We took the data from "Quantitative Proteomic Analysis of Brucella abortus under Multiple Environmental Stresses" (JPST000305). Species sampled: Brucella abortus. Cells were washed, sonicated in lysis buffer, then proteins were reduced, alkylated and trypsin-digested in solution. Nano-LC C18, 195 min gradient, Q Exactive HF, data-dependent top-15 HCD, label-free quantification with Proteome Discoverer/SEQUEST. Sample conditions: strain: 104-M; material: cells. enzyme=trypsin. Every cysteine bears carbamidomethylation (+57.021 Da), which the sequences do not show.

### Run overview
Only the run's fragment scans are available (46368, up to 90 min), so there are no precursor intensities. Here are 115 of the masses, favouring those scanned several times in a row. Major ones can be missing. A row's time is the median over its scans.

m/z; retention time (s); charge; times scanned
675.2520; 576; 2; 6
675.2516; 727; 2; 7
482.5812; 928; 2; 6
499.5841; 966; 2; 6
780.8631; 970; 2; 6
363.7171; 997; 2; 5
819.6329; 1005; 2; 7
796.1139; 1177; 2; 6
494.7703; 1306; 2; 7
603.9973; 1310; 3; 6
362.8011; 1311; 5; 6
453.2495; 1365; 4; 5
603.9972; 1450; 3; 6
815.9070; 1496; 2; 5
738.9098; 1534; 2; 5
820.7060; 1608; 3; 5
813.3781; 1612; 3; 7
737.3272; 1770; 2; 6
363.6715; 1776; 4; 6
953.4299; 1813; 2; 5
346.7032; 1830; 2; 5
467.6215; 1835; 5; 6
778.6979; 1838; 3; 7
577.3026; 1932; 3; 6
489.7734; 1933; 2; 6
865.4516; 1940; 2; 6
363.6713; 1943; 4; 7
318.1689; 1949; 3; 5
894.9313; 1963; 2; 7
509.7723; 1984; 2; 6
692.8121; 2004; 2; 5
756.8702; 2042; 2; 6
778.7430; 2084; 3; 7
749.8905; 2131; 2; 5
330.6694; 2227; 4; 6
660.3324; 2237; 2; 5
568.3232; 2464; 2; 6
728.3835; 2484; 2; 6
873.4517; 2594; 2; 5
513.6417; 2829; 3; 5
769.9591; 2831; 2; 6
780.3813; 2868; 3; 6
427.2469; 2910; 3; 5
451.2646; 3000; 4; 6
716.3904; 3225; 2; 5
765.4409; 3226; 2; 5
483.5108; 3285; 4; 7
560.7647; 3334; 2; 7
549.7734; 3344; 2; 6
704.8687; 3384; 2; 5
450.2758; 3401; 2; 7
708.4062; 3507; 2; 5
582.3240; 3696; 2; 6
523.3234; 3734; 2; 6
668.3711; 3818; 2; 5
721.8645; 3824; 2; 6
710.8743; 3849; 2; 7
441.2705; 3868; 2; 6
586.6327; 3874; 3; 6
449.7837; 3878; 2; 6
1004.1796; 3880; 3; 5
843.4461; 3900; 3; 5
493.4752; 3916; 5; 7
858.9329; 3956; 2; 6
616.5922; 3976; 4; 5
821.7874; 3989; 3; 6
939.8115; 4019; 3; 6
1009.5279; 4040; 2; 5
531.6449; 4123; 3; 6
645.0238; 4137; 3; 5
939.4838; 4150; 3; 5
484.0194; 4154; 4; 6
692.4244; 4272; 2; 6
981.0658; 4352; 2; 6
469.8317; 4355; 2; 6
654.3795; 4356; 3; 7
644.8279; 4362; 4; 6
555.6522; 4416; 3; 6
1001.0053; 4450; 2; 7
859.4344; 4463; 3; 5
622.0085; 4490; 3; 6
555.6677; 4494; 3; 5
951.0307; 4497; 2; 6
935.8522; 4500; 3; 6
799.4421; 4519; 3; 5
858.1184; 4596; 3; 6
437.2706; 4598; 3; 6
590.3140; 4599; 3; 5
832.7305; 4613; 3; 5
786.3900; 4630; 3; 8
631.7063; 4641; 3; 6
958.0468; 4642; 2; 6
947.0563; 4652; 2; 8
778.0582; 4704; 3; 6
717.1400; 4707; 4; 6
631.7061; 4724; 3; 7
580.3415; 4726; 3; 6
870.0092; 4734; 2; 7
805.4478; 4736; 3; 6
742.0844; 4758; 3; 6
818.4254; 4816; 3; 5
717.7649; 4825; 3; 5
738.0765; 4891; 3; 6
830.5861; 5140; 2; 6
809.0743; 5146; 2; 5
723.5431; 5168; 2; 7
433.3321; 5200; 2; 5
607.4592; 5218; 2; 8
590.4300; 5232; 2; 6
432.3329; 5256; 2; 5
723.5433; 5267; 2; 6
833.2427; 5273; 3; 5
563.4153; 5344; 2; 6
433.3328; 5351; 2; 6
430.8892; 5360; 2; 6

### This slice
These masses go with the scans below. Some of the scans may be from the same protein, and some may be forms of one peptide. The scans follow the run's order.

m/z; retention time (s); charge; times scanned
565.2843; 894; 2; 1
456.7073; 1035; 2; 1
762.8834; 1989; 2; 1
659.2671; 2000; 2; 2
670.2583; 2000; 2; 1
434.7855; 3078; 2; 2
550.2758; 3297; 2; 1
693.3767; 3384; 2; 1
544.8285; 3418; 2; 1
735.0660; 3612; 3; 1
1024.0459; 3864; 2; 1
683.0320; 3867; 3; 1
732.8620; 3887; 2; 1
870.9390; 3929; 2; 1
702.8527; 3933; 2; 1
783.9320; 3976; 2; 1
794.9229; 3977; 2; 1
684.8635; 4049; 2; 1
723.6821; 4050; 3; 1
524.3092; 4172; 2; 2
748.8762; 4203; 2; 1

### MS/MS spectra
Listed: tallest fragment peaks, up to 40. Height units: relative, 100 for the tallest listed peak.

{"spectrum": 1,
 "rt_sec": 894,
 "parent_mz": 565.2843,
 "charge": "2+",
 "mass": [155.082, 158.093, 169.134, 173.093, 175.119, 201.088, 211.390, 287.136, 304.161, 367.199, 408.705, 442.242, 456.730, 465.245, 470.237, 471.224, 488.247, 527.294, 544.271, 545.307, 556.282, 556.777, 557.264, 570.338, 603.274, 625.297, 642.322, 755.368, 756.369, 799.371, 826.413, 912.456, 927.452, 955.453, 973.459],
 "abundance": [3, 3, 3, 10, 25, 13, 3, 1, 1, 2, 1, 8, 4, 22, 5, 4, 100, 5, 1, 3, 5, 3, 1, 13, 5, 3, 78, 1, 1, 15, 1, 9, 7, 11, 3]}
Interpretation: AEIGRDPSER (very strong)
Source protein: NYN domain-containing protein (BruAb1_0666, Q57E93)
Marked peaks: 158.093 y1-NH3, 173.093 a2, 175.119 y1, 201.088 b2, 287.136 y2-NH3, 304.161 y2, 408.705 y7++, 442.242 internal-IGRD, 456.730 y8-NH3++, 465.245 y8++, 470.237 y4-H2O, 471.224 y4-NH3, 488.247 y4, 527.294 b5, 556.282 p-H2O++, 556.777 p-NH3++, 603.274 y5, 625.297 b6-NH3, 642.322 b6, 799.371 y7-NH3, 826.413 b8, 912.456 y8-NH3, 927.452 a9, 955.453 b9

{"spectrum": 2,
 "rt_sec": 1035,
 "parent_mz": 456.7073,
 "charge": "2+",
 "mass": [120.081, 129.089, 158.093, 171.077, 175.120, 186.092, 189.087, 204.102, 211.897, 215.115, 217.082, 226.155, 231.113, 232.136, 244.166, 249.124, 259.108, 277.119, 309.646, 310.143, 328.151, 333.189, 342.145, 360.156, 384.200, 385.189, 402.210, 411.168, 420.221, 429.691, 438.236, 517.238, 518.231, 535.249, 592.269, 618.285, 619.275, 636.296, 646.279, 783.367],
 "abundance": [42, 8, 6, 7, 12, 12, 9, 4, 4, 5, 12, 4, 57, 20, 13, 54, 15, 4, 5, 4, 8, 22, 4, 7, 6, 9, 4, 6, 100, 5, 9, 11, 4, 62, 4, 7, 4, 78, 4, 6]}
Interpretation: EFTDSTGR (very strong)
Source protein: NYN domain-containing protein (BruAb1_0666, Q57E93)
Marked peaks: 120.081 imm F, 158.093 y1-NH3, 171.077 internal-ST-H2O, 175.120 y1, 189.087 internal-ST, 215.115 y2-NH3, 217.082 internal-TD, 249.124 a2, 259.108 b2-H2O, 277.119 b2, 309.646 y6-H2O++, 333.189 y3, 360.156 b3-H2O, 402.210 y4-H2O, 420.221 y4, 517.238 y5-H2O, 535.249 y5, 618.285 y6-H2O, 619.275 y6-NH3, 636.296 y6, 783.367 y7

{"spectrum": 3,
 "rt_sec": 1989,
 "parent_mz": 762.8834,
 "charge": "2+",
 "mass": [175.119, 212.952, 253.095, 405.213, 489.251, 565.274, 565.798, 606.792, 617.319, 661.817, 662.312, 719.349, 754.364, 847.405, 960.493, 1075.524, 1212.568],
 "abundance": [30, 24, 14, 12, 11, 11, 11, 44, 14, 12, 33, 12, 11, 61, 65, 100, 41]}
Interpretation: LAQHDITEQQWR (very strong)
Source protein: Transcriptional regulator, MarR family (BruAb2_1099, Q576G2)
Marked peaks: 175.119 y1, 253.095 internal-HD, 489.251 y3, 565.274 b5, 606.792 y9++, 617.319 y4, 661.817 y10-H2O++, 662.312 y10-NH3++, 754.364 p-NH3++, 847.405 y6, 960.493 y7, 1075.524 y8, 1212.568 y9

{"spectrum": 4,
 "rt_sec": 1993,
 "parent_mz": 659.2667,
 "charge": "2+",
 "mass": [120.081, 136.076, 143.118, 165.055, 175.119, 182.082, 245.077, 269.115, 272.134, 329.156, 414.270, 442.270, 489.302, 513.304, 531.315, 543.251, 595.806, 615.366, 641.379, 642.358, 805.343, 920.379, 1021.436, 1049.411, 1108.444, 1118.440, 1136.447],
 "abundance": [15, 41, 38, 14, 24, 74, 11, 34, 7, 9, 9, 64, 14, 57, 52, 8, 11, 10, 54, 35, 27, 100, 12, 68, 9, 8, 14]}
Interpretation: RQEEDFDESY (very strong)
Source protein: NYN domain-containing protein (BruAb1_0666, Q57E93)
Marked peaks: 120.081 imm F, 136.076 imm Y, 182.082 y1, 245.077 internal-ED, 269.115 y2, 543.251 b4, 805.343 b6, 920.379 b7, 1049.411 b8, 1118.440 b9-H2O, 1136.447 b9

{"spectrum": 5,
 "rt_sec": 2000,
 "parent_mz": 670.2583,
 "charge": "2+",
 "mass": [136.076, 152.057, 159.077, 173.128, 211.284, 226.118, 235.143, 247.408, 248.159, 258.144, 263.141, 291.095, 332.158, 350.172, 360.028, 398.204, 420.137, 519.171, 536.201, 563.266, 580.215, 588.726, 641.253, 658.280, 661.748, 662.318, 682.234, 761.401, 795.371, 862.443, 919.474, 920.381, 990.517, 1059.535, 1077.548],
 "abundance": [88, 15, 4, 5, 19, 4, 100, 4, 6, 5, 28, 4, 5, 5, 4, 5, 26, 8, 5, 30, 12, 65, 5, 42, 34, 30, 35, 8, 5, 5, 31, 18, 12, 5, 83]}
Interpretation: unknown

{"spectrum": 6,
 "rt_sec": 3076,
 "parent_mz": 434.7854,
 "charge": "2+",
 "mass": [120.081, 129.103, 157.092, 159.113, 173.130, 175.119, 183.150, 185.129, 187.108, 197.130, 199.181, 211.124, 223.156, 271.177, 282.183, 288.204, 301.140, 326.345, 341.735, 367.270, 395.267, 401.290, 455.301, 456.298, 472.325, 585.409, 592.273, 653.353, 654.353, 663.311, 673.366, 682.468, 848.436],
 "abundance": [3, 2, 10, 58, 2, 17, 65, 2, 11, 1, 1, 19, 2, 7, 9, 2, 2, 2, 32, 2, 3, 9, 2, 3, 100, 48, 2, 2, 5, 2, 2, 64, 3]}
Interpretation: SVPIALLR (very strong)
Source protein: Transcriptional regulator, MarR family (BruAb2_1099, Q576G2)
Marked peaks: 159.113 a2, 175.119 y1, 185.129 internal-IA, 187.108 b2, 197.130 internal-VP, 271.177 y2-NH3, 282.183 internal-PIA, 288.204 y2, 341.735 y6++, 395.267 internal-PIAL, 401.290 y3, 455.301 y4-NH3, 472.325 y4, 585.409 y5, 682.468 y6

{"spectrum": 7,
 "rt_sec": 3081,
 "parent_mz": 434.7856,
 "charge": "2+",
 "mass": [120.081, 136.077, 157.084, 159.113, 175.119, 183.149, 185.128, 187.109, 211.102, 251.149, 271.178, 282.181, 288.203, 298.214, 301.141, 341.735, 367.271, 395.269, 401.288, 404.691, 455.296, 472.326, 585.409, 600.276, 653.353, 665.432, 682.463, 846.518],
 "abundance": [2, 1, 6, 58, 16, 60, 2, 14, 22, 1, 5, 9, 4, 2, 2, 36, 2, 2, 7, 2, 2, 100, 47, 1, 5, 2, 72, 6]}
Same precursor as scan 6 and at about the same time. Recurring here: scan 6's b2, y1, y2, y3, y4, y5, y6 and y6++.
Interpretation: SVPIALLR (very strong)
Source protein: Transcriptional regulator, MarR family (BruAb2_1099, Q576G2)
Marked peaks: 159.113 a2, 175.119 y1, 185.128 internal-IA, 187.109 b2, 271.178 y2-NH3, 282.181 internal-PIA, 288.203 y2, 298.214 internal-IAL, 341.735 y6++, 395.269 internal-PIAL, 401.288 y3, 455.296 y4-NH3, 472.326 y4, 585.409 y5, 665.432 y6-NH3, 682.463 y6

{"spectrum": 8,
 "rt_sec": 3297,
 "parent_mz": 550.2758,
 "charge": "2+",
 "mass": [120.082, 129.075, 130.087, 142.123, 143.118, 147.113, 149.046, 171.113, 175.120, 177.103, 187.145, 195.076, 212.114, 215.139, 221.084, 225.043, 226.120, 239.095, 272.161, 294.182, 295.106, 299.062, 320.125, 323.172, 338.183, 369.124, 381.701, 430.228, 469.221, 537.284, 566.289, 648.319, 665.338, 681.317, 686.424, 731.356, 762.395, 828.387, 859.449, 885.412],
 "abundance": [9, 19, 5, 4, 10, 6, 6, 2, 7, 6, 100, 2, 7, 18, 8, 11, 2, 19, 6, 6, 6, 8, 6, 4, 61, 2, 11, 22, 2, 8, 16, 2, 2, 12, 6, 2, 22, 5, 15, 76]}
Interpretation: TLGFDIDYR (very strong)
Source protein: NYN domain-containing protein (BruAb1_0666, Q57E93)
Marked peaks: 120.082 imm F, 143.118 internal-LG-CO, 171.113 internal-LG, 175.120 y1, 187.145 a2, 215.139 b2, 272.161 b3, 320.125 internal-GFD, 338.183 y2, 566.289 y4, 681.317 y5, 828.387 y6, 885.412 y7

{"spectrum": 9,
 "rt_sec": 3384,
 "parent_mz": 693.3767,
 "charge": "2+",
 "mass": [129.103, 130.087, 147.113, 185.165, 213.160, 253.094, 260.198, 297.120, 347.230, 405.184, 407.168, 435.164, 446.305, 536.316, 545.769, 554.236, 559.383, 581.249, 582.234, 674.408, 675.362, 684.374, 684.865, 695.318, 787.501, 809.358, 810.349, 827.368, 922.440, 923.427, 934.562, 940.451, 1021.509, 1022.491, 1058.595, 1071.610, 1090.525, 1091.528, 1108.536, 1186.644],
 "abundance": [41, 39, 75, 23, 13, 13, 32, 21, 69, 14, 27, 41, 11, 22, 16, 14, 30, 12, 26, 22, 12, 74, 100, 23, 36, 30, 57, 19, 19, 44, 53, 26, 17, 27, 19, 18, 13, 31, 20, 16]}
Interpretation: QADHFIDLVSLK (very strong)
Source protein: NYN domain-containing protein (BruAb1_0666, Q57E93)
Marked peaks: 129.103 y1-H2O, 130.087 y1-NH3, 147.113 y1, 185.165 internal-LV-CO, 213.160 internal-LV, 253.094 internal-DH, 260.198 y2, 297.120 b3-H2O, 347.230 y3, 405.184 b7-H2O++, 435.164 b4-NH3, 446.305 y4, 536.316 y9++, 559.383 y5, 581.249 b5-H2O, 582.234 b5-NH3, 674.408 y6, 684.374 p-H2O++, 684.865 p-NH3++, 695.318 b6-NH3, 787.501 y7, 809.358 b7-H2O, 810.349 b7-NH3, 827.368 b7, 922.440 b8-H2O, 923.427 b8-NH3, 934.562 y8, 940.451 b8, 1021.509 b9-H2O, 1022.491 b9-NH3, 1071.610 y9, 1108.536 b10-H2O, 1186.644 y10

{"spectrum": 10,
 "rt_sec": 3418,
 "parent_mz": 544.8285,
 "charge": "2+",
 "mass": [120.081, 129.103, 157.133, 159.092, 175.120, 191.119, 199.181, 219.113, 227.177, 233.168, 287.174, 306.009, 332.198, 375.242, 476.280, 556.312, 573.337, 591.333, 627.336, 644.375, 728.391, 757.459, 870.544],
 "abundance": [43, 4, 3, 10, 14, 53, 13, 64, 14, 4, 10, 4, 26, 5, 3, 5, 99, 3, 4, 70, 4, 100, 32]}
Interpretation: AFILAPSLTR (very strong)
Source protein: Transcriptional regulator, MarR family (BruAb2_1099, Q576G2)
Marked peaks: 120.081 imm F, 175.120 y1, 191.119 a2, 199.181 internal-IL-CO, 219.113 b2, 227.177 internal-IL, 287.174 y5++, 332.198 b3, 476.280 y4, 556.312 y5-NH3, 573.337 y5, 644.375 y6, 757.459 y7, 870.544 y8

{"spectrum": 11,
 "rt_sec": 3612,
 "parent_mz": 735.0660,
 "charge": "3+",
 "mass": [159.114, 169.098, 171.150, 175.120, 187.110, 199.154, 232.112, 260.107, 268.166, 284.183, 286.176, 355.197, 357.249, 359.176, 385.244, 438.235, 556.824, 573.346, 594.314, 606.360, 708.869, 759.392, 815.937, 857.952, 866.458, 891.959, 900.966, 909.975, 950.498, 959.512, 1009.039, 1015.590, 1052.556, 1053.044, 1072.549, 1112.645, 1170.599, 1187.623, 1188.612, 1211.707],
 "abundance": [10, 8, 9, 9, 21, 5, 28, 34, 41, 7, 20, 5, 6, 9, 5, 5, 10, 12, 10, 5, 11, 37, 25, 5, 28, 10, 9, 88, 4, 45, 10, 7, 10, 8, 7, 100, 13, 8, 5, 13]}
Interpretation: VSVVSTLTTQPAMISDELRR (very strong)
Source protein: NYN domain-containing protein (BruAb1_0666, Q57E93)
Marked peaks: 159.114 a2, 169.098 b2-H2O, 175.120 y1, 187.110 b2, 268.166 b3-H2O, 286.176 b3, 357.249 a4, 385.244 b4, 573.346 y4, 594.314 y10++, 708.869 y12++, 759.392 y13++, 815.937 y14++, 857.952 y15-NH3++, 866.458 y15++, 900.966 y16-H2O++, 909.975 y16++, 950.498 y17-H2O++, 959.512 y17++, 1009.039 y18++, 1052.556 y19++, 1072.549 y9-H2O, 1170.599 y10-NH3, 1187.623 y10
Further peaks fit a co-eluting peptide: CVVPNTSLIQALR (2+, m/z 735.91): 260.107 b2, 359.176 b3, 1015.590 y9, 1112.645 y10, 1211.707 y11

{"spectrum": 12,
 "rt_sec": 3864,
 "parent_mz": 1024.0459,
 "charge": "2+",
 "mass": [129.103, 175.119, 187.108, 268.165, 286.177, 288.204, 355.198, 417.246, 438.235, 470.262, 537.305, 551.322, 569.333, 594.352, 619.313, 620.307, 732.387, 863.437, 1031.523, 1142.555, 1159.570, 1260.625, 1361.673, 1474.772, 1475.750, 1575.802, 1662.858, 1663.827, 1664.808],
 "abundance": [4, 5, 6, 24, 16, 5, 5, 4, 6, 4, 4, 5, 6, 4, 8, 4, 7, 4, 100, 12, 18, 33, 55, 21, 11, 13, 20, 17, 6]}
Relative to scan 11, this peptide measures about 156.10 Da lighter. Recurring here: that scan's b2, b3 and y1. Moved by the same mass: scan 11's y4 to 417.246 (y3 here), y10 to 1031.523 (y9 here).
Interpretation: VSVVSTLTTQPAMISDELR (very strong)
Source protein: NYN domain-containing protein (BruAb1_0666, Q57E93)
Marked peaks: 175.119 y1, 187.108 b2, 268.165 b3-H2O, 286.177 b3, 288.204 y2, 417.246 y3, 619.313 y5, 732.387 y6, 863.437 y7, 1031.523 y9, 1142.555 y10-NH3, 1159.570 y10, 1260.625 y11, 1361.673 y12, 1474.772 y13, 1575.802 y14, 1662.858 y15

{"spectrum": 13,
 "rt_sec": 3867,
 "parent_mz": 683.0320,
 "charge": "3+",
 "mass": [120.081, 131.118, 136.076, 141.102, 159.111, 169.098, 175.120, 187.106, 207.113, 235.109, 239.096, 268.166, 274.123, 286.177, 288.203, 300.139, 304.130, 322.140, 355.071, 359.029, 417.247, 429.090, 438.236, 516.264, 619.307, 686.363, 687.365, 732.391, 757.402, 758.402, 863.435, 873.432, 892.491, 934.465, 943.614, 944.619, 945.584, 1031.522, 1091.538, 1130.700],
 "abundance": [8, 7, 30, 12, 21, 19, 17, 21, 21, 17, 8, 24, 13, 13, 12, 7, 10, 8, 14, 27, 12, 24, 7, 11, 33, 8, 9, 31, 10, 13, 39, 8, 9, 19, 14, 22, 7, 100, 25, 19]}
The same neutral mass as scan 12, at another charge and at about the same time. The peaks in common include that scan's b3, y1, y2, y3, y5, y6, y7 and y9.
Interpretation: VSVVSTLTTQPAMISDELR (very strong)
Source protein: NYN domain-containing protein (BruAb1_0666, Q57E93)
Marked peaks: 159.111 a2, 169.098 b2-H2O, 175.120 y1, 187.106 b2, 268.166 b3-H2O, 286.177 b3, 288.203 y2, 300.139 internal-PAM, 417.247 y3, 516.264 y9++, 619.307 y5, 732.391 y6, 863.435 y7, 934.465 y8, 1031.522 y9

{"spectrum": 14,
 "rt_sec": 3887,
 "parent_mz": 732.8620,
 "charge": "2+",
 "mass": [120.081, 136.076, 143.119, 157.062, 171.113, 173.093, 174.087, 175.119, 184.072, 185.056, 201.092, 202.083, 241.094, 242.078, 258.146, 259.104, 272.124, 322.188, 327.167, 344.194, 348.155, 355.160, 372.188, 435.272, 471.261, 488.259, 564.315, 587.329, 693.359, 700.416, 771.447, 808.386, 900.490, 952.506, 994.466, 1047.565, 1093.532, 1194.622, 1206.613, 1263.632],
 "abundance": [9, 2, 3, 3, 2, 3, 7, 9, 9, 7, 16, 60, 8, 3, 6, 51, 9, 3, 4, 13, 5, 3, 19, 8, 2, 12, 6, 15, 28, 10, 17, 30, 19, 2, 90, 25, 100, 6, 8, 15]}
Interpretation: NSGIVWDEEIFR (very strong)
Source protein: CycA, cytochrome c2 (cycA, Q579S1)
Marked peaks: 120.081 imm F, 143.119 internal-GI-CO, 171.113 internal-GI, 174.087 a2, 175.119 y1, 184.072 b2-H2O, 185.056 b2-NH3, 202.083 b2, 241.094 b3-H2O, 242.078 b3-NH3, 258.146 internal-SGI, 259.104 b3, 322.188 y2, 344.194 a4, 355.160 b4-NH3, 372.188 b4, 435.272 y3, 471.261 b5, 564.315 y4, 693.359 y5, 808.386 y6, 994.466 y7, 1093.532 y8, 1206.613 y9, 1263.632 y10

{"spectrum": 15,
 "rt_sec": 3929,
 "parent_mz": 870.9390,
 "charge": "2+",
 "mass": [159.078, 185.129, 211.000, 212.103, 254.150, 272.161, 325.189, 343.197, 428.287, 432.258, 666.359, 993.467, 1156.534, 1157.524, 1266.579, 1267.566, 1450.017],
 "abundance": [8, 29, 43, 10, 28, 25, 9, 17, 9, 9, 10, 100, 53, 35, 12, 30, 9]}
Interpretation: none found

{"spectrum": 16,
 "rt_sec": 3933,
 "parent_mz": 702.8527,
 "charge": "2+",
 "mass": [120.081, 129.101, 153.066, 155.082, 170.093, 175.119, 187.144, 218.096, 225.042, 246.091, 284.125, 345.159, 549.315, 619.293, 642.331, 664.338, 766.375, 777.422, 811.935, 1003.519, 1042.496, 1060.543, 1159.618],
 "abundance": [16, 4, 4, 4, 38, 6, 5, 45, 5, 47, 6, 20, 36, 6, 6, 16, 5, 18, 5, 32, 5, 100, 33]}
Interpretation: NMVGPELN[Deamidated]GLFGR (very strong)
Source protein: CycA, cytochrome c2 (cycA, Q579S1)
Marked peaks: 120.081 imm F, 155.082 internal-GP, 175.119 y1, 218.096 a2, 246.091 b2, 284.125 internal-GPE, 345.159 b3, 549.315 y5, 664.338 y6, 777.422 y7, 1003.519 y9, 1060.543 y10, 1159.618 y11

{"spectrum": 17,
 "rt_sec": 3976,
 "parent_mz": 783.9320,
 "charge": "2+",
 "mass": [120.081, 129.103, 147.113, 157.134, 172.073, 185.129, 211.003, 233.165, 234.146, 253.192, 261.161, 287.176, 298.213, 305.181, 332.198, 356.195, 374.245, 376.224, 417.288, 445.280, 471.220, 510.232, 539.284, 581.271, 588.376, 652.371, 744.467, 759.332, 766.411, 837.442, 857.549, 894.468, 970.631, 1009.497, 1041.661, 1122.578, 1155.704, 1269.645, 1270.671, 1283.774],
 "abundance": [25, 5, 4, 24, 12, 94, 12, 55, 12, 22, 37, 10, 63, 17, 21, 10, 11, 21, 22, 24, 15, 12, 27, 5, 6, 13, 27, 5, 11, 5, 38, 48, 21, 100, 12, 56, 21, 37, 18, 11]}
Interpretation: IALFIDGANLYAASK (very strong)
Source protein: NYN domain-containing protein (BruAb1_0666, Q57E93)
Marked peaks: 120.081 imm F, 129.103 y1-H2O, 147.113 y1, 157.134 a2, 185.129 b2, 233.165 internal-LF-CO, 234.146 y2, 261.161 internal-LF, 287.176 y3-H2O, 298.213 b3, 305.181 y3, 332.198 internal-ALF, 356.195 internal-GANL, 374.245 internal-LFI, 376.224 y4, 417.288 a4, 445.280 b4, 539.284 y5, 652.371 y6, 766.411 y7, 837.442 y8, 894.468 y9, 1009.497 y10, 1122.578 y11, 1269.645 y12
Further peaks fit a co-eluting peptide: GNLGANAILGVSLAVAK (2+, m/z 784.46): 172.073 b2, 588.376 y6, 744.467 y8, 857.549 y9, 970.631 y10, 1155.704 y12, 1283.774 y14

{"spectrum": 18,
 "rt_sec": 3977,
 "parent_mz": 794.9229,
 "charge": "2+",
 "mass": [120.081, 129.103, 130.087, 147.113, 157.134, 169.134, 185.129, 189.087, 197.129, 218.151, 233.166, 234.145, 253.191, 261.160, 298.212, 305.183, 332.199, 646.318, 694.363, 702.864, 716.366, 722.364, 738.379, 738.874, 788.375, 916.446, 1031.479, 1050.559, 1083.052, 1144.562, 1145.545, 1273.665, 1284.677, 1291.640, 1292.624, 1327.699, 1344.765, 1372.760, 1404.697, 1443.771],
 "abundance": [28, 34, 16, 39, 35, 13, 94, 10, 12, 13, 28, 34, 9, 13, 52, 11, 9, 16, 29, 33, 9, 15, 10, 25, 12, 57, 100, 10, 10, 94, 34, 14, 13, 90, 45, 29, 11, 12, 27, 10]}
Against scan 17, the neutral mass is about 21.98 Da heavier. Recurring here: that scan's b2, b3, y1, y2 and y3. Moved by the same mass: scan 17's y10 to 1031.479, y11 to 1144.562, y12 to 1291.640.
Interpretation: IALFIDGANLYAASK and a sodium ion in place of a proton (+21.982 Da), position not fixed by the fragments (strong)
Source protein: NYN domain-containing protein (BruAb1_0666, Q57E93)
Marked peaks: 120.081 imm F, 129.103 y1-H2O, 130.087 y1-NH3, 147.113 y1, 157.134 a2, 185.129 b2, 233.166 internal-LF-CO, 234.145 y2, 261.160 internal-LF, 298.212 b3, 305.183 y3, 332.199 internal-ALF, 646.318 y12++, 702.864 y13++, 738.379 y14++, 1031.479 y10, 1050.559 b10, 1144.562 y11, 1291.640 y12

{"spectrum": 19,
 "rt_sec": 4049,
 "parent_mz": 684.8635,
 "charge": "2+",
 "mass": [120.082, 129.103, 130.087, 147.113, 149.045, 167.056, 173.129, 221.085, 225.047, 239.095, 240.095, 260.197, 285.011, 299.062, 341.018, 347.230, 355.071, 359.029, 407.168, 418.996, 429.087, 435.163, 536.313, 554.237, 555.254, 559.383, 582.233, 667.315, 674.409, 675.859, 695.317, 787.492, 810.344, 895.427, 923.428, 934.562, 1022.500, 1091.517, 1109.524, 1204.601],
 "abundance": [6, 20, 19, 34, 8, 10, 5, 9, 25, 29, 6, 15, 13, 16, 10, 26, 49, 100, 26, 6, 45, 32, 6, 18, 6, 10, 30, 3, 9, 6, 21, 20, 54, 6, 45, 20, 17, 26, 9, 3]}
Against scan 9, the neutral mass is about 17.03 Da lighter. Recurring here: scan 9's y1, y2, y3, y5, y6, y7, y8 and y9++. Moved by the same mass: scan 9's b7 to 810.344, b8 to 923.428.
Interpretation: [Gln->pyro-Glu]-QADHFIDLVSLK (very strong)
Source protein: NYN domain-containing protein (BruAb1_0666, Q57E93)
Marked peaks: 120.082 imm F, 129.103 y1-H2O, 130.087 y1-NH3, 147.113 y1, 260.197 y2, 347.230 y3, 407.168 a4, 435.163 b4, 536.313 y9++, 554.237 a5, 559.383 y5, 582.233 b5, 674.409 y6, 675.859 p-H2O++, 695.317 b6, 787.492 y7, 810.344 b7, 895.427 a8, 923.428 b8, 934.562 y8, 1022.500 b9, 1091.517 b10-H2O, 1109.524 b10, 1204.601 b11-H2O

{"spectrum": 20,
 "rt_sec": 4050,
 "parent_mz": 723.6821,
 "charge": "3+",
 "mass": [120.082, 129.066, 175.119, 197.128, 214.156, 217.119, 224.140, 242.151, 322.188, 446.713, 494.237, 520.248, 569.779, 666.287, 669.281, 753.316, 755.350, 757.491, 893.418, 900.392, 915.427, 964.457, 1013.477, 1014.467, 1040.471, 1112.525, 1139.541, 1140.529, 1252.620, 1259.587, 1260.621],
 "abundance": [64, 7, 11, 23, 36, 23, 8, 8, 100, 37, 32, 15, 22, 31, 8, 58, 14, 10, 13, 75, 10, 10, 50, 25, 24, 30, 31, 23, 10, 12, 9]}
Interpretation: QLTDTVDHFVIFSGDGDFR (very strong)
Source protein: NYN domain-containing protein (BruAb1_0666, Q57E93)
Marked peaks: 120.082 imm F, 175.119 y1, 214.156 a2, 224.140 b2-H2O, 242.151 b2, 322.188 y2, 446.713 b8-H2O++, 494.237 y4, 520.248 b9-H2O++, 569.779 b10-H2O++, 666.287 y6, 753.316 y7, 755.350 b7-H2O, 900.392 y8, 915.427 b17-H2O++, 964.457 y17++, 1013.477 y9, 1040.471 b9-NH3, 1112.525 y10, 1139.541 b10-NH3, 1252.620 b11-NH3, 1259.587 y11

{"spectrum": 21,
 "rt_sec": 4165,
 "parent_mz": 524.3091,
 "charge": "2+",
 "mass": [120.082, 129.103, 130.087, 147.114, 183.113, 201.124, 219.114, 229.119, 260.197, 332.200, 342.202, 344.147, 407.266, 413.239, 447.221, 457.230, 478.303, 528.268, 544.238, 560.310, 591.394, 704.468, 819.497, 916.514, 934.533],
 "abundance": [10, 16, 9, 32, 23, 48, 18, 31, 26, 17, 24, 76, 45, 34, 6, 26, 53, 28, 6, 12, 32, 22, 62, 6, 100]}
Interpretation: IDDLIAFLK (very strong)
Source protein: CycA, cytochrome c2 (cycA, Q579S1)
Marked peaks: 120.082 imm F, 129.103 y1-H2O, 130.087 y1-NH3, 147.114 y1, 201.124 a2, 219.114 internal-AF, 229.119 b2, 260.197 y2, 332.200 internal-IAF, 342.202 internal-DLI, 344.147 b3, 407.266 y3, 413.239 internal-DLIA, 457.230 b4, 478.303 y4, 591.394 y5, 704.468 y6, 819.497 y7, 916.514 y8-H2O, 934.533 y8

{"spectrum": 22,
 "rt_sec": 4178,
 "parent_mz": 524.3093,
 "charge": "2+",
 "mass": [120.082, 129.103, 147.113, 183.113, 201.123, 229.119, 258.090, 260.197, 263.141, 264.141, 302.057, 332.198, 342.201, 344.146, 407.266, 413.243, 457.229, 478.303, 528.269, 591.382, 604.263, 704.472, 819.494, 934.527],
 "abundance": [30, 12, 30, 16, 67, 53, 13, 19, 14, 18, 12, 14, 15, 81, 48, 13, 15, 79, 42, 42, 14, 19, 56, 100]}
Same precursor as scan 21 and at about the same time. Recurring here: that scan's y1, y2, y3, y4, y5, y6, y7 and y8.
Interpretation: IDDLIAFLK (very strong)
Source protein: CycA, cytochrome c2 (cycA, Q579S1)
Marked peaks: 120.082 imm F, 129.103 y1-H2O, 147.113 y1, 201.123 a2, 229.119 b2, 260.197 y2, 332.198 internal-IAF, 342.201 internal-DLI, 344.146 b3, 407.266 y3, 413.243 internal-DLIA, 457.229 b4, 478.303 y4, 591.382 y5, 704.472 y6, 819.494 y7, 934.527 y8

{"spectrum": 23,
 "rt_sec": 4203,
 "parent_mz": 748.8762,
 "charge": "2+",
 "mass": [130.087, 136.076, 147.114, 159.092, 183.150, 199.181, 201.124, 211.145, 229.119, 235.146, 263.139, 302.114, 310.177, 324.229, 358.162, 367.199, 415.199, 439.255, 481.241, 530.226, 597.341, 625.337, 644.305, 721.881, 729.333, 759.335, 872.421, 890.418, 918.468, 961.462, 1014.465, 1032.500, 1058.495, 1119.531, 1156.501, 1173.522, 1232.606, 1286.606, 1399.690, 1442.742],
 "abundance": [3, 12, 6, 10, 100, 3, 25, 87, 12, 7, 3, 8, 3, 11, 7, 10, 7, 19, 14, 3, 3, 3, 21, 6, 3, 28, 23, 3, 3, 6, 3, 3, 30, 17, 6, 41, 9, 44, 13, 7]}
Interpretation: PLIDWLDYNGYK (very strong)
Source protein: NYN domain-containing protein (BruAb1_0666, Q57E93)
Marked peaks: 130.087 y1-NH3, 136.076 imm Y, 147.114 y1, 159.092 imm W, 183.150 a2, 201.124 internal-ID-CO, 211.145 b2, 229.119 internal-ID, 302.114 internal-DW, 310.177 y2, 324.229 b3, 367.199 y3, 415.199 internal-IDW, 439.255 b4, 481.241 y4, 530.226 internal-DWLD, 597.341 a5, 625.337 b5, 644.305 y5, 759.335 y6, 872.421 y7, 1058.495 y8, 1156.501 y9-NH3, 1173.522 y9, 1286.606 y10, 1399.690 y11

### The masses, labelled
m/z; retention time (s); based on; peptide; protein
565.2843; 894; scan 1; AEIGRDPSER; NYN domain-containing protein (Q57E93)
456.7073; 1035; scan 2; EFTDSTGR; NYN domain-containing protein (Q57E93)
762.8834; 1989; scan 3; LAQHDITEQQWR; Transcriptional regulator, MarR family (Q576G2)
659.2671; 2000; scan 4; RQEEDFDESY; NYN domain-containing protein (Q57E93)
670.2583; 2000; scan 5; unlabelled; -
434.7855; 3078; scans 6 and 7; SVPIALLR; Transcriptional regulator, MarR family (Q576G2)
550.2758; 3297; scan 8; TLGFDIDYR; NYN domain-containing protein (Q57E93)
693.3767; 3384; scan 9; QADHFIDLVSLK; NYN domain-containing protein (Q57E93)
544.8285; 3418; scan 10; AFILAPSLTR; Transcriptional regulator, MarR family (Q576G2)
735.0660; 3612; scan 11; VSVVSTLTTQPAMISDELRR; NYN domain-containing protein (Q57E93)
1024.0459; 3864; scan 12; VSVVSTLTTQPAMISDELR; NYN domain-containing protein (Q57E93)
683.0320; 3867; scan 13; VSVVSTLTTQPAMISDELR; NYN domain-containing protein (Q57E93)
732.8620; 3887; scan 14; NSGIVWDEEIFR; cycA
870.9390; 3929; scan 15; unlabelled; -
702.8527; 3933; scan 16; NMVGPELN[Deamidated]GLFGR; cycA
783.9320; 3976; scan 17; IALFIDGANLYAASK; NYN domain-containing protein (Q57E93)
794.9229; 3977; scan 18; IALFIDGANLYAASK plus a sodium ion in place of a proton (+21.982 Da), site not determined; NYN domain-containing protein (Q57E93)
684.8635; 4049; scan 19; [Gln->pyro-Glu]-QADHFIDLVSLK; NYN domain-containing protein (Q57E93)
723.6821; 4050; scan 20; QLTDTVDHFVIFSGDGDFR; NYN domain-containing protein (Q57E93)
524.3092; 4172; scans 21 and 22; IDDLIAFLK; cycA
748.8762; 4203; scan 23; PLIDWLDYNGYK; NYN domain-containing protein (Q57E93)

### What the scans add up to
- Scans 1, 2, 4, 8, 9, 11, 12, 13, 17, 18, 19, 20 and 23: 10 peptides of NYN domain-containing protein (BruAb1_0666, Q57E93). These scans cover residues 8-31, 63-74, 82-89, 106-124, 137-178 and 182-191 of its 191 residues.
- Scans 3, 6, 7 and 10: 3 peptides of Transcriptional regulator, MarR family (BruAb2_1099, Q576G2). These scans cover residues 30-37, 50-61 and 81-90 of its 163 residues.
- Scans 14, 16, 21 and 22: 3 peptides of CycA, cytochrome c2 (cycA, Q579S1). These scans cover residues 48-60, 76-87 and 113-121 of its 131 residues.